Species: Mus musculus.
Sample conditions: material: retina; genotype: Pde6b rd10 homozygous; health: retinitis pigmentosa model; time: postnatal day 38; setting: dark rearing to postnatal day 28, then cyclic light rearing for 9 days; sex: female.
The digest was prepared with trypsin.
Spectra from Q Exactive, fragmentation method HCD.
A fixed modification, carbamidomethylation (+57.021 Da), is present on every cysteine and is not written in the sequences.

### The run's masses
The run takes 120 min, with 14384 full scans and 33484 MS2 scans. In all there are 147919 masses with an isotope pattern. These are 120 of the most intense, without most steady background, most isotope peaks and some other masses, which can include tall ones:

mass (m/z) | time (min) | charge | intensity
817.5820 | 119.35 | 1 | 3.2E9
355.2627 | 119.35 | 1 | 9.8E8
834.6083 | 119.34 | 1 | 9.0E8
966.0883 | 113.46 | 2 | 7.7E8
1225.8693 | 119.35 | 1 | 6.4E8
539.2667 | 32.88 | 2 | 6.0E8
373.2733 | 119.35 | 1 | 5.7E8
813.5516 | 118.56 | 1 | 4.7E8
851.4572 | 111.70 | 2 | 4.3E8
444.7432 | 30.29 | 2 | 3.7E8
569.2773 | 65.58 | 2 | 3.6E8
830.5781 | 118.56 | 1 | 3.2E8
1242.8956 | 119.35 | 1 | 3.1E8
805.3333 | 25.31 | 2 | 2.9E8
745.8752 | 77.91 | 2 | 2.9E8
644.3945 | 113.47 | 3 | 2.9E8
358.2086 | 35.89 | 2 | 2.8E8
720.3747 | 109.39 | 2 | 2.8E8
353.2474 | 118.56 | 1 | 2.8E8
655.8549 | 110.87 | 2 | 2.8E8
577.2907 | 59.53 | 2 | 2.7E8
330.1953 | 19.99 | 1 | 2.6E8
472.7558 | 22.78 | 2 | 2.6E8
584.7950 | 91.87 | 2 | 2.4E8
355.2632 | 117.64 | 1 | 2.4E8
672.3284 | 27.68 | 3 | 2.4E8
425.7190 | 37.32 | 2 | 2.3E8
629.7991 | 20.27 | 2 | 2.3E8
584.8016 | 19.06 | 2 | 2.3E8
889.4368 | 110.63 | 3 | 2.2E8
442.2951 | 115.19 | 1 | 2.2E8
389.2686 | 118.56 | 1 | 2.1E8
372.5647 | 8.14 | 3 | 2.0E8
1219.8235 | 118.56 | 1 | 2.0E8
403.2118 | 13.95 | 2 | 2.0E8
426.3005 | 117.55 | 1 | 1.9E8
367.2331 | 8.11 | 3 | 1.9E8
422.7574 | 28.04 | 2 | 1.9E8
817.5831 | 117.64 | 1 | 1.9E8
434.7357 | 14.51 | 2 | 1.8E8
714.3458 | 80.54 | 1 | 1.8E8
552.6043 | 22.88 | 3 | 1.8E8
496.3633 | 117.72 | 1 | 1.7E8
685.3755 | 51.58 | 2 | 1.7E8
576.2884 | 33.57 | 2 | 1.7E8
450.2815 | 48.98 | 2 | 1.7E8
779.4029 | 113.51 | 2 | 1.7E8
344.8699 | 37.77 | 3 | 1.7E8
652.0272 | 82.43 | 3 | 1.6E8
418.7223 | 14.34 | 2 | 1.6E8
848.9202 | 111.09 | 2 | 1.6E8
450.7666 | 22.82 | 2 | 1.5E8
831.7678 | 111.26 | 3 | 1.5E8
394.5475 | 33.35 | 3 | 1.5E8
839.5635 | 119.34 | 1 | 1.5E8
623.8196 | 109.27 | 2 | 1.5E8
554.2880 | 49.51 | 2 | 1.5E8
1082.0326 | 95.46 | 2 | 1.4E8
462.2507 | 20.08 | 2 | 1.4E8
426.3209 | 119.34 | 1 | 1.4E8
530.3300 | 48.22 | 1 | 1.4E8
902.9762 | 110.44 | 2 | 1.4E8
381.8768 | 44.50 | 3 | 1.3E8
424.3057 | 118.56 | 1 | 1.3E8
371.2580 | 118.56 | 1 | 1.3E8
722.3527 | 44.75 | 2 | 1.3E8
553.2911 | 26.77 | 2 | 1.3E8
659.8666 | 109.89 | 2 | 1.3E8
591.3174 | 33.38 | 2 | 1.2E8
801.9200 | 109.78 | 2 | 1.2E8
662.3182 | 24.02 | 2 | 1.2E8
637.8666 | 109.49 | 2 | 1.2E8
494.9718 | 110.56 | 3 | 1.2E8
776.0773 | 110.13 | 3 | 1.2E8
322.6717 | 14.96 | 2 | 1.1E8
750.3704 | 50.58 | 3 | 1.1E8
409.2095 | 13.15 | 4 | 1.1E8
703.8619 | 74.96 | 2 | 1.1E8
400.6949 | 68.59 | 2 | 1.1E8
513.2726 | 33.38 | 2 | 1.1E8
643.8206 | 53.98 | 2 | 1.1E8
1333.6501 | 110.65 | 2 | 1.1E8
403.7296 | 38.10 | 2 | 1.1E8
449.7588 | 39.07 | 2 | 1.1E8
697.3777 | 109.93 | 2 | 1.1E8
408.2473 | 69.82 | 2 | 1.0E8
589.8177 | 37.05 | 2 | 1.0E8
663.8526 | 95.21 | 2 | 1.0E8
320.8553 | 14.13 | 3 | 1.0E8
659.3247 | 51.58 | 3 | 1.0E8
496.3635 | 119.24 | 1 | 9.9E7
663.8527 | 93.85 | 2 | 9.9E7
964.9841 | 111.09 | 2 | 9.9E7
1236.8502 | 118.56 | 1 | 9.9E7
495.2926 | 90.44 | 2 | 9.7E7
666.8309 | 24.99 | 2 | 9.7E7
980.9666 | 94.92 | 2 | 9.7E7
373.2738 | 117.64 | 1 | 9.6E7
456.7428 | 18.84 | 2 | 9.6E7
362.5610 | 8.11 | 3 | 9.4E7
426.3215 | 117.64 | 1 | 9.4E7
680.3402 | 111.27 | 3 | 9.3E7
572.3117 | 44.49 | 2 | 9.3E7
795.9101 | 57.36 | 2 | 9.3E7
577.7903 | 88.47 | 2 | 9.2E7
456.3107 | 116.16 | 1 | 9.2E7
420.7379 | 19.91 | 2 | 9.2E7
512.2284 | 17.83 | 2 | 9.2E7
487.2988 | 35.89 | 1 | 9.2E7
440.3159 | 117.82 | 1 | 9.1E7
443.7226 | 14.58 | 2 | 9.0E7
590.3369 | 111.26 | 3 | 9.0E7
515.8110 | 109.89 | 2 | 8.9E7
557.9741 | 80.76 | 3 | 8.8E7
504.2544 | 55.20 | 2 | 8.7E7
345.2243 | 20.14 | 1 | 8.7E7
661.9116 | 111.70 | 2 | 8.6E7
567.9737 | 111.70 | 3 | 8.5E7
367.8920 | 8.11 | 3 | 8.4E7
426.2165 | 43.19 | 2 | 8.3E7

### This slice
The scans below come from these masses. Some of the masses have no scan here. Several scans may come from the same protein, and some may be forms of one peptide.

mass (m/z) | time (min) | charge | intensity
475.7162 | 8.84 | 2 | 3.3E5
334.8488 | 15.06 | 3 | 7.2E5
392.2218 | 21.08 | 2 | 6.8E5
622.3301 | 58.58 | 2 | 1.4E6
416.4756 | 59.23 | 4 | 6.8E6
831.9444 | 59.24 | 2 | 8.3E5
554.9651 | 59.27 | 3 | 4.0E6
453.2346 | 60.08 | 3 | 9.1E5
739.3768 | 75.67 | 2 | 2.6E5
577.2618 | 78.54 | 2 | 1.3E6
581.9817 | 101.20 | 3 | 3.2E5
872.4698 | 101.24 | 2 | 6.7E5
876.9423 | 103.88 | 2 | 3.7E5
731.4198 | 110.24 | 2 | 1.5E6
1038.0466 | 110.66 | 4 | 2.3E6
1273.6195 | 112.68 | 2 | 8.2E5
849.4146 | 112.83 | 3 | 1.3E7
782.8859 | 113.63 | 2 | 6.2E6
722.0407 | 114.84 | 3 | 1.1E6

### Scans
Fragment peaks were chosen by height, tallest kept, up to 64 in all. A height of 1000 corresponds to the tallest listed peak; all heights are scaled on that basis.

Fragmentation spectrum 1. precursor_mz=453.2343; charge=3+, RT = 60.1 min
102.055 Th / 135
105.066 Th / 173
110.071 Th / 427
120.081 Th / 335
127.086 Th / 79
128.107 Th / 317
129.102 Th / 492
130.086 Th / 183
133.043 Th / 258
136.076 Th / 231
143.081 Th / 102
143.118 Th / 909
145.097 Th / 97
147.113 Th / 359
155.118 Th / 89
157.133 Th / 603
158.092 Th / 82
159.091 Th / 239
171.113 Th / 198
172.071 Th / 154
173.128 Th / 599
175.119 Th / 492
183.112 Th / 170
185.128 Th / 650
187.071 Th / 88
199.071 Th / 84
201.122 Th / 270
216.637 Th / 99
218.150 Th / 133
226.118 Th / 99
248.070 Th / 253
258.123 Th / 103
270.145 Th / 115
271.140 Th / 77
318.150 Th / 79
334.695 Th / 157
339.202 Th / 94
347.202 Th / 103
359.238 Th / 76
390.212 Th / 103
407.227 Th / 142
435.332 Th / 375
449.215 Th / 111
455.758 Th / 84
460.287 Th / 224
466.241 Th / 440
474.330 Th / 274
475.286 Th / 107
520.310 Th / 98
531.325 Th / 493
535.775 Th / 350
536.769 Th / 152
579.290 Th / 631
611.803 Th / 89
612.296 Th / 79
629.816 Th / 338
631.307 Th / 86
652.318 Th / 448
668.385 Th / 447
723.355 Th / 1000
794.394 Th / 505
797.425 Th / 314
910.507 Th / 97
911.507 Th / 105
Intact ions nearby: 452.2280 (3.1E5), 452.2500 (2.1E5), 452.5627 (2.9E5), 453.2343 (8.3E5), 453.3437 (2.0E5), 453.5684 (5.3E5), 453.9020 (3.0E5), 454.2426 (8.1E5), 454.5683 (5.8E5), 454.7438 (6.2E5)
Peptide: VTSCLEHALTAR
Estimated confidence: firm
Close rivals: none
From: Retinol dehydrogenase 5 (Rdh5, O55240)
Matched peaks: y1+ at 175.119; y3+ at 347.202; y4+ at 460.287; y5+ at 531.325; y6+ at 668.385; y6++ at 334.695; y7+ at 797.425; y8+ at 910.507; y8++ at 455.758; y9++ at 535.775; y10++ at 579.290; y11++ at 629.816; b2+ at 201.122; y1-NH3+ at 158.092; y7-H2O++ at 390.212; b2-H2O+ at 183.112; b3-H2O+ at 270.145; a2+ at 173.128; E immonium at 102.055; H immonium at 110.071; C(cam) immonium at 133.043; y8+ 13C at 911.507

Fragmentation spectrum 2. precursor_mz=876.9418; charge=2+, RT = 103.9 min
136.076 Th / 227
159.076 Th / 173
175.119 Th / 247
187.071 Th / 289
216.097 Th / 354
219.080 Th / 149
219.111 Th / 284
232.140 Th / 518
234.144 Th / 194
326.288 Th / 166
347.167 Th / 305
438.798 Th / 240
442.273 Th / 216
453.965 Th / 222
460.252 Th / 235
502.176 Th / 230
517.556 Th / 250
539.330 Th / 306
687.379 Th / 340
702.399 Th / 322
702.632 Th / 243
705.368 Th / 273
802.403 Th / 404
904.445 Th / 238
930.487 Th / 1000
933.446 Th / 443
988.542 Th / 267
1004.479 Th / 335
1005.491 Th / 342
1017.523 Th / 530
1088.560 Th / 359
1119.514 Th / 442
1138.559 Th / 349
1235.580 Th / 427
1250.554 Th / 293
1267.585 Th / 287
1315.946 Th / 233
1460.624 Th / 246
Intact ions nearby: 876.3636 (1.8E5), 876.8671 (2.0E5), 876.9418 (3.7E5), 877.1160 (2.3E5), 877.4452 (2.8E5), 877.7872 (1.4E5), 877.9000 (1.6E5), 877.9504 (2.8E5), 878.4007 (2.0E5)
Peptide: AFLSVM[+15.9949]ASPQSLCGLR
Estimated confidence: good
Close rivals: none
From: Alpha-2-macroglobulin-P (A2m, Q6GQT1)
Matched peaks: y1+ at 175.119; y6+ at 705.368; y8+ at 930.487; y9+ at 1017.523; y10+ at 1088.560; y11+ at 1235.580; b2+ at 219.111
Likely also present: DAEDAMDAMDGAVLDGR (2+), giving b2+ at 187.071; y2+ at 232.140; y3+ at 347.167; y4+ at 460.252; b5+ at 502.176; y7+ at 687.379; y8+ at 802.403; y9+ at 933.446; y10+ at 1004.479; y11+ at 1119.514; y12+ at 1250.554

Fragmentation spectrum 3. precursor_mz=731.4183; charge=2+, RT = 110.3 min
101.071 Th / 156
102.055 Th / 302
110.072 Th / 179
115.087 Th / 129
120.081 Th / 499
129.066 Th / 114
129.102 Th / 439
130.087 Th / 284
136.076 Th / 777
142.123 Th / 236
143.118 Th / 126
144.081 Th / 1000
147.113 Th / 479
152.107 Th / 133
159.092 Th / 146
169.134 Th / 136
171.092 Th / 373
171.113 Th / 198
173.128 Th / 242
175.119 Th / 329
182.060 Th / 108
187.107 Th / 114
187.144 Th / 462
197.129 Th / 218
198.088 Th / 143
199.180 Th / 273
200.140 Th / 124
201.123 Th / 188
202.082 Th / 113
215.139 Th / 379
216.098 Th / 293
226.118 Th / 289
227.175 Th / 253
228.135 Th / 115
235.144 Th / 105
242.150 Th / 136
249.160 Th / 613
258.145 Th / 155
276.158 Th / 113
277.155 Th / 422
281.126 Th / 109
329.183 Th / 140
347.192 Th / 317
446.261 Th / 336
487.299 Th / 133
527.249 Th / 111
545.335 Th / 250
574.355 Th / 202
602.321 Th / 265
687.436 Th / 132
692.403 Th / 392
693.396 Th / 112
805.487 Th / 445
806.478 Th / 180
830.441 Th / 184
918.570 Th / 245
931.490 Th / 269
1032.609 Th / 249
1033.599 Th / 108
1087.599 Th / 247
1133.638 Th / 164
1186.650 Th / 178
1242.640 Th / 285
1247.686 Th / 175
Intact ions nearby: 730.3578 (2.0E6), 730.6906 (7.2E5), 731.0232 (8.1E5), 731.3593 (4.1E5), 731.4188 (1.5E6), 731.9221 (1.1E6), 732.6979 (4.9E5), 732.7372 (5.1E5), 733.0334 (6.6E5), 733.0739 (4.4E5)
Peptide: LTNTNLLFVVAEK
Estimated confidence: firm
Close rivals: none
From: Voltage-dependent calcium channel subunit alpha-2/delta-2 (Cacna2d2, Q6PHS9)
Matched peaks: y1+ at 147.113; y2+ at 276.158; y3+ at 347.192; y4+ at 446.261; y5+ at 545.335; y6+ at 692.403; y7+ at 805.487; y8+ at 918.570; y9+ at 1032.609; y10+ at 1133.638; y11+ at 1247.686; b2+ at 215.139; b3+ at 329.183; y1-H2O+ at 129.102; y1-NH3+ at 130.087; y2-H2O+ at 258.145; b2-H2O+ at 197.129; b5-NH3+ at 527.249; a2+ at 187.144; E immonium at 102.055; F immonium at 120.081

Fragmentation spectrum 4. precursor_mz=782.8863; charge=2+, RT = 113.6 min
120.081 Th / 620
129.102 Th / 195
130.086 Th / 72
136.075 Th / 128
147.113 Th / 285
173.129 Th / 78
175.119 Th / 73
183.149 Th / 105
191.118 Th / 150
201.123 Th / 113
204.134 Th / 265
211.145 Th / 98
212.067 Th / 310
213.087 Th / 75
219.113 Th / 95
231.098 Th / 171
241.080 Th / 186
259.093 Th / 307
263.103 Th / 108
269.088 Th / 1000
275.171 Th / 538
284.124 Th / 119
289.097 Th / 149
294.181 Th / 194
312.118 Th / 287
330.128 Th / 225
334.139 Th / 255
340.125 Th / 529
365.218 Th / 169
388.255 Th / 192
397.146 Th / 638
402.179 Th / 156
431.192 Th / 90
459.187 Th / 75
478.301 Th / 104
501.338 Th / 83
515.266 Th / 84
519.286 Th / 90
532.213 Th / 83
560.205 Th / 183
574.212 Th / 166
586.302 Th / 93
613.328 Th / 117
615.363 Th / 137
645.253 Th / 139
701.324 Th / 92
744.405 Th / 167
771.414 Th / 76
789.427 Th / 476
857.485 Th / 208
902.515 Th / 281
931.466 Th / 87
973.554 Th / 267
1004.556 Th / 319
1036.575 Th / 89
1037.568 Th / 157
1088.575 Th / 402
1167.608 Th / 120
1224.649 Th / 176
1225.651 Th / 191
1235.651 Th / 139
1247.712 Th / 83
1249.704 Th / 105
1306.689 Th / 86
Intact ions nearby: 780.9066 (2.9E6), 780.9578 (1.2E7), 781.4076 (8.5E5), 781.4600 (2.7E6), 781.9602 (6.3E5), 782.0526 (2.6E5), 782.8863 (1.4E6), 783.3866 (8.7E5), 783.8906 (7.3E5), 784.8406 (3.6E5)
Peptide: EEAFDAICQLIAGK
Estimated confidence: firm
Close rivals: none
From: Tubulin polymerization-promoting protein family member 3 (Tppp3, Q9CRB6)
Matched peaks: y1+ at 147.113; y2+ at 204.134; y3+ at 275.171; y4+ at 388.255; y5+ at 501.338; y7+ at 789.427; y8+ at 902.515; y9+ at 973.554; y10+ at 1088.575; y11+ at 1235.651; y12+ at 1306.689; b2+ at 259.093; b3+ at 330.128; y1-H2O+ at 129.102; y1-NH3+ at 130.086; b2-H2O+ at 241.080; b3-H2O+ at 312.118; b4-H2O+ at 459.187; b5-H2O+ at 574.212; b6-H2O+ at 645.253; a2+ at 231.098; internal AF-CO at 191.118; internal AF at 219.113; internal FD at 263.103; internal CQ at 289.097; internal AFD at 334.139; internal ICQ at 402.179; internal ICQL at 515.266; F immonium at 120.081

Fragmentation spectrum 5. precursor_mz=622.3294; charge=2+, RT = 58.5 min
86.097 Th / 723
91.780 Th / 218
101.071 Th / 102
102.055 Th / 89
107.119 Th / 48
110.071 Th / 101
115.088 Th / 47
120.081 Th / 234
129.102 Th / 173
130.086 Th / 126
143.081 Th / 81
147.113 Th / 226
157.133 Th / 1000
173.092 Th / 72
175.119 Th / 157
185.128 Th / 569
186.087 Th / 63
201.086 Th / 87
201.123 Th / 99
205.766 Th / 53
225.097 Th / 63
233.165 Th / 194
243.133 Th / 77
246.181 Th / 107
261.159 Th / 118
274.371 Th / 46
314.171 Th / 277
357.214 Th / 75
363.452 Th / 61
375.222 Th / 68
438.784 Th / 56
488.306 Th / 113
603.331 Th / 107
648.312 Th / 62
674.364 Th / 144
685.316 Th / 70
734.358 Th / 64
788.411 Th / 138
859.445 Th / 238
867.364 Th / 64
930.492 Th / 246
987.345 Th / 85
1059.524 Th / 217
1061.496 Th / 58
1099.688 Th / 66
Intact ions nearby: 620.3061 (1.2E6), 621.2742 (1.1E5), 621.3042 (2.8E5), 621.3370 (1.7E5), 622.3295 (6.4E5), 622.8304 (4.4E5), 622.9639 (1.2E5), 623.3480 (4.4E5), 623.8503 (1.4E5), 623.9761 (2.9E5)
Peptide: ALEAANADLEVK
Estimated confidence: good
Close rivals: ALEAANGELEVK - speculative
From: Keratin, type I cytoskeletal 13 (Krt13, P08730) (or a close relative), a common contaminant
Matched peaks (first sequence): y1+ at 147.113; y2+ at 246.181; y3+ at 375.222; y4+ at 488.306; y5+ at 603.331; y6+ at 674.364; y7+ at 788.411; y8+ at 859.445; y9+ at 930.492; y10+ at 1059.524; b2+ at 185.128; b3+ at 314.171; y1-H2O+ at 129.102; y1-NH3+ at 130.086; y3-H2O+ at 357.214; a2+ at 157.133; internal AA at 143.081; internal EA-CO at 173.092; internal AN at 186.087; internal EA at 201.086; internal LE at 243.133; L/I immonium at 86.097; E immonium at 102.055

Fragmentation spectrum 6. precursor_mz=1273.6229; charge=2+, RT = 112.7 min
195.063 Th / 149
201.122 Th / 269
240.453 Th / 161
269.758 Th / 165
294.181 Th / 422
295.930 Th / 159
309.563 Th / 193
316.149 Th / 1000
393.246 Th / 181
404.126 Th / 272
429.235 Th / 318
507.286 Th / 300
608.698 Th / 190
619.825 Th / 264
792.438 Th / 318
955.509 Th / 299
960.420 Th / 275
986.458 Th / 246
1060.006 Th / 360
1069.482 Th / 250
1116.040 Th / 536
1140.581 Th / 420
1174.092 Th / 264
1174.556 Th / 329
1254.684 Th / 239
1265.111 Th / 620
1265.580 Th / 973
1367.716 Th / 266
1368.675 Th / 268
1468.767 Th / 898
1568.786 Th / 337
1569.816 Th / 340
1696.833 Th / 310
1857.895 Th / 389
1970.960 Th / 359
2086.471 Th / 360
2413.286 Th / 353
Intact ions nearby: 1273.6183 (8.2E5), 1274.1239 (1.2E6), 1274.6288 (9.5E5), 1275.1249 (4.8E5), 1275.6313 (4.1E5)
Peptide: SLDLFNCEVTNLNAYRENVFK
Estimated confidence: firm
Close rivals: none
From: Acidic leucine-rich nuclear phosphoprotein 32 family member A (Anp32a, O35381)
Matched peaks: y2+ at 294.181; y3+ at 393.246; y4+ at 507.286; y6+ at 792.438; y7+ at 955.509; y9+ at 1140.581; y11+ at 1367.716; y12+ at 1468.767; y14+ at 1696.833; y16+ at 1970.960; y18++ at 1116.040; b2+ at 201.122; b3+ at 316.149; b4+ at 429.235; precursor-NH3++ at 1265.111; internal NCE at 404.126

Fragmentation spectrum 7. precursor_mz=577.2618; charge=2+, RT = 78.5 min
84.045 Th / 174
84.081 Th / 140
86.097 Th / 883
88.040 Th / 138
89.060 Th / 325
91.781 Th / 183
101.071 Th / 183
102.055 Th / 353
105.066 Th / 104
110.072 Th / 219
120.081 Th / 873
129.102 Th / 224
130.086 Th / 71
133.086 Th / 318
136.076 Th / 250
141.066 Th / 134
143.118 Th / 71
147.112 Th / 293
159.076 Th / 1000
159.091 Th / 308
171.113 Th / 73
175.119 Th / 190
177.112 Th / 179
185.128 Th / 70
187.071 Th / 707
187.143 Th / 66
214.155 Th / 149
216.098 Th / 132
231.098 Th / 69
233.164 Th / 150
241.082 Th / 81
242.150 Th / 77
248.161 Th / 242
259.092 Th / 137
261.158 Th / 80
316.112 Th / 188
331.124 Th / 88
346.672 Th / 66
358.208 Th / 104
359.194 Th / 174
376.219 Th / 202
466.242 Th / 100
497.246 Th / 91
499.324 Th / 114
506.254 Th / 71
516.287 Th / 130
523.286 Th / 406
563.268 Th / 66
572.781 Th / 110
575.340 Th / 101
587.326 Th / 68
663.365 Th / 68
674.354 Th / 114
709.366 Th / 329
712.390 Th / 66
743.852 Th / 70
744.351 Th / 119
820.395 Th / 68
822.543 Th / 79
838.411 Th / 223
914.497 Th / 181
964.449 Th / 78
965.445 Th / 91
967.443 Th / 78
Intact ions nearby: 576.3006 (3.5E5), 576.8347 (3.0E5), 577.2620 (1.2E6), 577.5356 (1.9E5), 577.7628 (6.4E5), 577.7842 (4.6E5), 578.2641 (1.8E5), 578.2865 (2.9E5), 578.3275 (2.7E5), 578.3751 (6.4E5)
Peptide: DAEEWFQTK
Estimated confidence: firm
Close rivals: none
From: Keratin, type I cytoskeletal 13 (Krt13, P08730) (or a close relative), a common contaminant
Matched peaks: y1+ at 147.112; y2+ at 248.161; y3+ at 376.219; y4+ at 523.286; y5+ at 709.366; y6+ at 838.411; y7+ at 967.443; b2+ at 187.071; b3+ at 316.112; y1-H2O+ at 129.102; y1-NH3+ at 130.086; y3-H2O+ at 358.208; y3-NH3+ at 359.194; y4-NH3+ at 506.254; y5-NH3++ at 346.672; y6-H2O+ at 820.395; a1+ at 88.040; a2+ at 159.076; internal EE-CO at 231.098; internal EE-H2O at 241.082; internal EE at 259.092; E-H2O immonium at 84.045; K-NH3 immonium at 84.081; Q immonium at 101.071; E immonium at 102.055; F immonium at 120.081; W immonium at 159.091

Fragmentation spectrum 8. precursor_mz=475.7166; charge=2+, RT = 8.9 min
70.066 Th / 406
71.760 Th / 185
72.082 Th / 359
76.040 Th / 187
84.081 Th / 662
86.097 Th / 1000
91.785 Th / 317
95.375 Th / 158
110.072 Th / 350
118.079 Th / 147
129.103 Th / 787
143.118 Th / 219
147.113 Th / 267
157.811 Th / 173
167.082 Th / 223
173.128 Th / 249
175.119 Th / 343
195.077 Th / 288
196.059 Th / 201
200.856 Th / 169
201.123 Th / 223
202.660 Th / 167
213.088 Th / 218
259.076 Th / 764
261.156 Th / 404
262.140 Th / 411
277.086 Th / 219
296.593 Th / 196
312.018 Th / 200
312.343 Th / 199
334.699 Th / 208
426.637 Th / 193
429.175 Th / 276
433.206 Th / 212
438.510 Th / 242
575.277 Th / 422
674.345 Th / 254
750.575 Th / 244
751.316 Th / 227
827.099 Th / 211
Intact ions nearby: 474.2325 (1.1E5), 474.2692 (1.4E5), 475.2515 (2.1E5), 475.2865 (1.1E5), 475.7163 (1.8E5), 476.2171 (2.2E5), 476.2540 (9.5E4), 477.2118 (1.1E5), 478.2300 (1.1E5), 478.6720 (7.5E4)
Peptide: EM[+15.9949]VAAGDNK
Estimated confidence: firm
Close rivals: none
From: Glutaminase kidney isoform, mitochondrial (Gls, D3Z7P3)
Matched peaks: y1+ at 147.113; y2+ at 261.156; y4+ at 433.206; y6+ at 575.277; y7+ at 674.345; b2+ at 277.086; y1-H2O+ at 129.103; b2-CH4SO+ at 213.088; b2-H2O+ at 259.076; V immonium at 72.082; K-NH3 immonium at 84.081

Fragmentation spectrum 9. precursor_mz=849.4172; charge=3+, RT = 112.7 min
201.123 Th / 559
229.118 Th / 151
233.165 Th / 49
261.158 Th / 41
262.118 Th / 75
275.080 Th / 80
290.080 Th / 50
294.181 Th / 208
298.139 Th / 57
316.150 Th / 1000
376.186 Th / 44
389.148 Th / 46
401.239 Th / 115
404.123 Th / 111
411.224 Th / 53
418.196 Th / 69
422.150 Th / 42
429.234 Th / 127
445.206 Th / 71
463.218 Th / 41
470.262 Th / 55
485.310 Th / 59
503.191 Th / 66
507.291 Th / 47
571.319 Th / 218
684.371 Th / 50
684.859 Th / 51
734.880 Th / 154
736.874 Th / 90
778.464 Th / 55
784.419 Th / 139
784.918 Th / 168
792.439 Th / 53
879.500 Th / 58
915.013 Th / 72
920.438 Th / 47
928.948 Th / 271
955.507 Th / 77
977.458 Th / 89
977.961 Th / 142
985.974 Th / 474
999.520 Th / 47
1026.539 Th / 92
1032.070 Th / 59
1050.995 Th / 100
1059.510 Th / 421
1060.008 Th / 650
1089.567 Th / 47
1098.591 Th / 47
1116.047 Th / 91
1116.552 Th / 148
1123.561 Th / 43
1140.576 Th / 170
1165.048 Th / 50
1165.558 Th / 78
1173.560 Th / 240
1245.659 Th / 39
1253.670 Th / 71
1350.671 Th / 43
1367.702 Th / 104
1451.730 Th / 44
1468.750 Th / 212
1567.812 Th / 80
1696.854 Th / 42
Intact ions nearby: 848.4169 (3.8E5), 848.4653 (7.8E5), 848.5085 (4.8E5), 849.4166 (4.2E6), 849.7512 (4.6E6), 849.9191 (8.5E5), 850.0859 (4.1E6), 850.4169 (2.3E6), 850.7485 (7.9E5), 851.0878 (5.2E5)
The same neutral mass as scan 6, at another charge and at about the same time. The peaks in common include that scan's y4+, y6+, y7+, y9+, y11+, y12+, y14+ and y18++.
Peptide: SLDLFNCEVTNLNAYRENVFK
Estimated confidence: firm
Close rivals: none
From: Acidic leucine-rich nuclear phosphoprotein 32 family member A (Anp32a, O35381)
Matched peaks: y2+ at 294.181; y4+ at 507.291; y6+ at 792.439; y7+ at 955.507; y8+ at 1026.539; y9+ at 1140.576; y10+ at 1253.670; y11+ at 1367.702; y12+ at 1468.750; y12++ at 734.880; y13+ at 1567.812; y13++ at 784.419; y14+ at 1696.854; y15++ at 928.948; y16++ at 985.974; y17++ at 1059.510; y18++ at 1116.047; y19++ at 1173.560; b2+ at 201.123; b3+ at 316.150; b4+ at 429.234; y9-NH3+ at 1123.561; y11-NH3+ at 1350.671; y12-NH3+ at 1451.730; y15-NH3++ at 920.438; y16-NH3++ at 977.458; y17-NH3++ at 1050.995; y19-NH3++ at 1165.048; b3-H2O+ at 298.139; b4-H2O+ at 411.224; a4+ at 401.239; internal LD at 229.118; internal LF-CO at 233.165; internal LF at 261.158; internal FN at 262.118; internal NC at 275.080; internal CE at 290.080; internal DLF at 376.186; internal CEV at 389.148; internal NCE at 404.123; internal FNC at 422.150; internal NCEV at 503.191; y13++ 13C at 784.918; y16-NH3++ 13C at 977.961; y17++ 13C at 1060.008; y18++ 13C at 1116.552; y19-NH3++ 13C at 1165.558

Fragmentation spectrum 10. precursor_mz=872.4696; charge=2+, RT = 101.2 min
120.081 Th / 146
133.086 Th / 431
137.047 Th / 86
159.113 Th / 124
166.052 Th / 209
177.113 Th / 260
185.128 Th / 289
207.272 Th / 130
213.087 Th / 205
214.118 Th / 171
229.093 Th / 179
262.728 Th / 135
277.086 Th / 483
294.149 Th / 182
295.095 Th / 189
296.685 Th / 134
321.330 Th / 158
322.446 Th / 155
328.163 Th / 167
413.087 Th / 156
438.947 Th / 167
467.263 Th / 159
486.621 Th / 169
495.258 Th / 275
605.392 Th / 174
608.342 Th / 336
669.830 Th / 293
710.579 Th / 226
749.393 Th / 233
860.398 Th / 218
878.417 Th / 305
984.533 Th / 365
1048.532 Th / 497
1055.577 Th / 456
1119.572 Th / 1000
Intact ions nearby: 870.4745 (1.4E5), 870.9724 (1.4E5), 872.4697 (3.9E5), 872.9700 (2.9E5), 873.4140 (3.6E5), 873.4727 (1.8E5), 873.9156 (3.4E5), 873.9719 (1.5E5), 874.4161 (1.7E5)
Peptide: LAVNNIAGIEEVNM[+15.9949]IK
Estimated confidence: good
Close rivals: none
From: Transcription factor BTF3 homolog 4 (Btf3l4, Q9CQH7)
Matched peaks: y6+ at 749.393; y7+ at 878.417; y9+ at 1048.532; y10+ at 1119.572; b2+ at 185.128; y9-CH4SO+ at 984.533; y10-CH4SO+ at 1055.577; b5-NH3+ at 495.258; b6-NH3+ at 608.342; internal VNN at 328.163

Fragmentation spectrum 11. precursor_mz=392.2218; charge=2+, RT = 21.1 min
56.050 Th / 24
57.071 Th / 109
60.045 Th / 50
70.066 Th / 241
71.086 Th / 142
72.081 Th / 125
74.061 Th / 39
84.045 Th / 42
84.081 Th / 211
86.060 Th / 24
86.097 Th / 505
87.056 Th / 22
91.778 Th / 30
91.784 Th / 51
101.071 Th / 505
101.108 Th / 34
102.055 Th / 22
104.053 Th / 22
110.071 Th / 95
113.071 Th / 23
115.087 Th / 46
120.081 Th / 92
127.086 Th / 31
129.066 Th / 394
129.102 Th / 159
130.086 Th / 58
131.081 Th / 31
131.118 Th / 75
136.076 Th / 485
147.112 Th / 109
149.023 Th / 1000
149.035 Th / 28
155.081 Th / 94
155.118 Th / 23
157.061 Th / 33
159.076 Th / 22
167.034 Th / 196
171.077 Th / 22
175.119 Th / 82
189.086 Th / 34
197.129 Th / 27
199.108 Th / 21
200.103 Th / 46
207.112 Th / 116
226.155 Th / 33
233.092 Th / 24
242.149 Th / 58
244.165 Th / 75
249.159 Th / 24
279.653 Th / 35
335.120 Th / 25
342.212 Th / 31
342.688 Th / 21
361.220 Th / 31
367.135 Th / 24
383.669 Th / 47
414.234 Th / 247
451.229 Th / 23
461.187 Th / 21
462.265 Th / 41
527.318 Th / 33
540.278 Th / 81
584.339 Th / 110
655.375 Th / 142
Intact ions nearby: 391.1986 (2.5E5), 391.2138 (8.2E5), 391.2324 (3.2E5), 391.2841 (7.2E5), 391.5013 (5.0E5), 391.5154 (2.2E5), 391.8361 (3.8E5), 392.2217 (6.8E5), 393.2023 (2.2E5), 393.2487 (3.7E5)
Peptide: unassigned

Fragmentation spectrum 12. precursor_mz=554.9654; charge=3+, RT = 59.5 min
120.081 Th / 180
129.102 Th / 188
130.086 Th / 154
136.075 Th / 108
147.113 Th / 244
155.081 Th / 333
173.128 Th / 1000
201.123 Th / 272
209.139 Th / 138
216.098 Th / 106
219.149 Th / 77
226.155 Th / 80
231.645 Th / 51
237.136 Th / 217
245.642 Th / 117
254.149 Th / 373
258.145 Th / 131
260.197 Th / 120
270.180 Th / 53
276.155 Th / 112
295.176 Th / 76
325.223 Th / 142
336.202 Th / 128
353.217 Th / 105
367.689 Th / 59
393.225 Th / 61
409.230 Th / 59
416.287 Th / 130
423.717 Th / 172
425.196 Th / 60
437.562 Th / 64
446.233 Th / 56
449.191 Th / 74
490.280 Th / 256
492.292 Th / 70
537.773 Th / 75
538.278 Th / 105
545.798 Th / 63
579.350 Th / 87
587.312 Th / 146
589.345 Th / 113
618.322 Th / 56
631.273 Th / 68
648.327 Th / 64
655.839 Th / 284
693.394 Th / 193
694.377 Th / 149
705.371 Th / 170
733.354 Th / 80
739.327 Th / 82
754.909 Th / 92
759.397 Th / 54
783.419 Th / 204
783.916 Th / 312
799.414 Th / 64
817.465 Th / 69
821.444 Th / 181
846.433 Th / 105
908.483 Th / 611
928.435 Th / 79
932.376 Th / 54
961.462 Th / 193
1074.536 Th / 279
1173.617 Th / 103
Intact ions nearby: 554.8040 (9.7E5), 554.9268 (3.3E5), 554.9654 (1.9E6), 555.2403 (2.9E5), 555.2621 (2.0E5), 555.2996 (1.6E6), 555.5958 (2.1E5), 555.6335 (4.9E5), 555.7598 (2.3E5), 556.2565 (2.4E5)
Peptide: PGVVHVIDIDRGEEK
Estimated confidence: firm
Close rivals: none
From: Aquaporin-4 (Aqp4, P55088)
Matched peaks: y1+ at 147.113; y2+ at 276.155; y5+ at 618.322; y6+ at 733.354; y7+ at 846.433; y7++ at 423.717; y8+ at 961.462; y9+ at 1074.536; y9++ at 537.773; y10+ at 1173.617; y10++ at 587.312; y11++ at 655.839; y12++ at 705.371; y13++ at 754.909; y14++ at 783.419; b2+ at 155.081; b3+ at 254.149; b4+ at 353.217; b5+ at 490.280; b5++ at 245.642; b6+ at 589.345; b6++ at 295.176; b8+ at 817.465; b8++ at 409.230; b13++ at 694.377; y1-H2O+ at 129.102; y1-NH3+ at 130.086; y2-H2O+ at 258.145; a3+ at 226.155; a4+ at 325.223; internal VH-CO at 209.139; internal VH at 237.136; internal VVH at 336.202; internal GVVH at 393.225; y14++ 13C at 783.916

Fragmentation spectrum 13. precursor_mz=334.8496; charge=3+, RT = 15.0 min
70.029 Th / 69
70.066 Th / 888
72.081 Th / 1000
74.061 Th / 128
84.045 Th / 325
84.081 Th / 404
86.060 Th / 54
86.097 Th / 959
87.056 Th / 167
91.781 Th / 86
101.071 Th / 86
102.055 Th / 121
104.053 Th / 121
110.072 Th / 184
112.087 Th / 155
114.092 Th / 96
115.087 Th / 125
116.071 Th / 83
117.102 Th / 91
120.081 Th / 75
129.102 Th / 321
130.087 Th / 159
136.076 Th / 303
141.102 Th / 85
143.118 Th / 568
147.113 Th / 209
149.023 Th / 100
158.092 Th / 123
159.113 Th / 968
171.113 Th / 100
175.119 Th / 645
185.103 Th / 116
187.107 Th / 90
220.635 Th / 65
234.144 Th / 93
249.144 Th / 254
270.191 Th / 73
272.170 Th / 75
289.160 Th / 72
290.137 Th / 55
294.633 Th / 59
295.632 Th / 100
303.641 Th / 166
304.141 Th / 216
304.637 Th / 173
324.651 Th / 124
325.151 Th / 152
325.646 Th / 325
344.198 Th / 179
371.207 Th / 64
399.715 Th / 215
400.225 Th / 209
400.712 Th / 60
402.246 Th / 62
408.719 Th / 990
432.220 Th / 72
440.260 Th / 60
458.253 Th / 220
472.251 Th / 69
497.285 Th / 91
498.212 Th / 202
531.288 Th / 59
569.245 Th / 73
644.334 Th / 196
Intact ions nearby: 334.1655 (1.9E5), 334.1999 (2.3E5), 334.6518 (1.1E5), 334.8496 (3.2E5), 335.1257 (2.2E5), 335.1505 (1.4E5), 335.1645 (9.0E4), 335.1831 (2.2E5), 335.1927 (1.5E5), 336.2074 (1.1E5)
Peptide: SVERENIR
Estimated confidence: firm
Close rivals: none
From: Protein FAM136A (Fam136a, Q9CR98)
Matched peaks: y1+ at 175.119; y3+ at 402.246; y4+ at 531.288; y5++ at 344.198; y6++ at 408.719; y7++ at 458.253; b2+ at 187.107; b4+ at 472.251; y1-NH3+ at 158.092; y2-H2O+ at 270.191; y6-H2O++ at 399.715; a2+ at 159.113; V immonium at 72.081; E-H2O immonium at 84.045; L/I immonium at 86.097; N immonium at 87.056; E immonium at 102.055; R-NH3 immonium at 112.087

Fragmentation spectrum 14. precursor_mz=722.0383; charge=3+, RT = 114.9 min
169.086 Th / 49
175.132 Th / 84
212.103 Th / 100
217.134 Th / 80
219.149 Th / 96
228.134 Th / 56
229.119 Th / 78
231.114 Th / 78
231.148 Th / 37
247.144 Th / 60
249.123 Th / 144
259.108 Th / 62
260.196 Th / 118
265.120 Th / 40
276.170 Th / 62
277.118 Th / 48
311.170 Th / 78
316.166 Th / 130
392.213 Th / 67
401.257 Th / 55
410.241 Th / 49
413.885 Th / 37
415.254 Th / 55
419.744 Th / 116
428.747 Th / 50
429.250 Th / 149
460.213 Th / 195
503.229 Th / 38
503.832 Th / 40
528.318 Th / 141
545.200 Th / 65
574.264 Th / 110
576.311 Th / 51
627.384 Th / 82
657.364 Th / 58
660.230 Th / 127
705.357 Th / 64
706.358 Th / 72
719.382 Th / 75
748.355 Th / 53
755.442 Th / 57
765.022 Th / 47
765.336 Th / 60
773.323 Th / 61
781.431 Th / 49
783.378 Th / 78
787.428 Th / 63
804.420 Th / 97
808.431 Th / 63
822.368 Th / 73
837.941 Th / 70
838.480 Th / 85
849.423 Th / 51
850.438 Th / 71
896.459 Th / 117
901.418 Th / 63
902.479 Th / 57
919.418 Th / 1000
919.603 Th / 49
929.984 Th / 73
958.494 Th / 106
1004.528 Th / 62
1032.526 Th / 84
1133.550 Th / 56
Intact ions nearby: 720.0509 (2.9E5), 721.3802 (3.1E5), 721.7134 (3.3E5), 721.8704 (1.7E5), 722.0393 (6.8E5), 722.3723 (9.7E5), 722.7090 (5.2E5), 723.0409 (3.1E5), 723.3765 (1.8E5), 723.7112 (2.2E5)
Peptide: EFPFALVVQTLPGTCEDLK
Estimated confidence: good
Close rivals: none
From: Alpha-2-macroglobulin-P (A2m, Q6GQT1)
Matched peaks: y2+ at 260.196; y6+ at 765.336; y7+ at 822.368; y8+ at 919.418; y8++ at 460.213; y10+ at 1133.550; b2+ at 277.118; b6+ at 705.357; b7+ at 804.420; b2-H2O+ at 259.108; b4-H2O+ at 503.229; b5-H2O+ at 574.264; a2+ at 249.123; internal PFA at 316.166; internal PFAL at 429.250; internal PFALV at 528.318; internal PGTCE at 545.200; internal PFALVV at 627.384; internal PGTCED at 660.230

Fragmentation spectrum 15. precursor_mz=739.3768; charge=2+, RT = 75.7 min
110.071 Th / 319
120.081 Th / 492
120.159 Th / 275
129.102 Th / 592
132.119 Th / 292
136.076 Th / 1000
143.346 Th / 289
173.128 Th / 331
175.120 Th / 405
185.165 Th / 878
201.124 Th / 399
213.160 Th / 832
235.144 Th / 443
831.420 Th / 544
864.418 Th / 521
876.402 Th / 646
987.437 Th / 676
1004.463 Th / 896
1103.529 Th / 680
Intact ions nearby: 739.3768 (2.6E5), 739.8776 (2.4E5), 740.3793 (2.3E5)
Peptide: no reliable match

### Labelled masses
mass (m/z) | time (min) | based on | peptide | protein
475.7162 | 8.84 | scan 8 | EM[+15.9949]VAAGDNK | Gls
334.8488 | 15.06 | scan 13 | SVERENIR | Fam136a
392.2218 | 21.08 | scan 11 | not assigned | -
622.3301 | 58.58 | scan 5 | ALEAANADLEVK | Krt13 (or a close relative), a contaminant
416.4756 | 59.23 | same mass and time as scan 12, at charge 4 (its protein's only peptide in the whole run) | PGVVHVIDIDRGEEK | Aqp4 (rests on one peptide)
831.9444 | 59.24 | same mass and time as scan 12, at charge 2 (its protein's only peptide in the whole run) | PGVVHVIDIDRGEEK | Aqp4 (rests on one peptide)
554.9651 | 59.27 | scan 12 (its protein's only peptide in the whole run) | PGVVHVIDIDRGEEK | Aqp4 (rests on one peptide)
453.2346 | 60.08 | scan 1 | VTSCLEHALTAR | Rdh5
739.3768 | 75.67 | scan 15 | not assigned | -
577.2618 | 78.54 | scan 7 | DAEEWFQTK | Krt13 (or a close relative), a contaminant
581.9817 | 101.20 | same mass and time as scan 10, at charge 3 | LAVNNIAGIEEVNM[+15.9949]IK | Btf3l4
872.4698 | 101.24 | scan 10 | LAVNNIAGIEEVNM[+15.9949]IK | Btf3l4
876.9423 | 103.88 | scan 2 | AFLSVM[+15.9949]ASPQSLCGLR | A2m
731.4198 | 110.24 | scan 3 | LTNTNLLFVVAEK | Cacna2d2
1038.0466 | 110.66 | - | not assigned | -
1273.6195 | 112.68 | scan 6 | SLDLFNCEVTNLNAYRENVFK | Anp32a
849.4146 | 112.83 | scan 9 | SLDLFNCEVTNLNAYRENVFK | Anp32a
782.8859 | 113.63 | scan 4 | EEAFDAICQLIAGK | Tppp3
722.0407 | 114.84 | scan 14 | EFPFALVVQTLPGTCEDLK | A2m

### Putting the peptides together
- Scans 2 and 14: 2 peptides of Alpha-2-macroglobulin-P (A2m, Q6GQT1). These scans cover residues 589-604 and 1338-1356 of its 1474 residues.
- Scans 5 and 7: 2 peptides of Keratin, type I cytoskeletal 13 (Krt13, P08730), a common contaminant. These scans cover residues 116-127 and 283-291 of its 437 residues.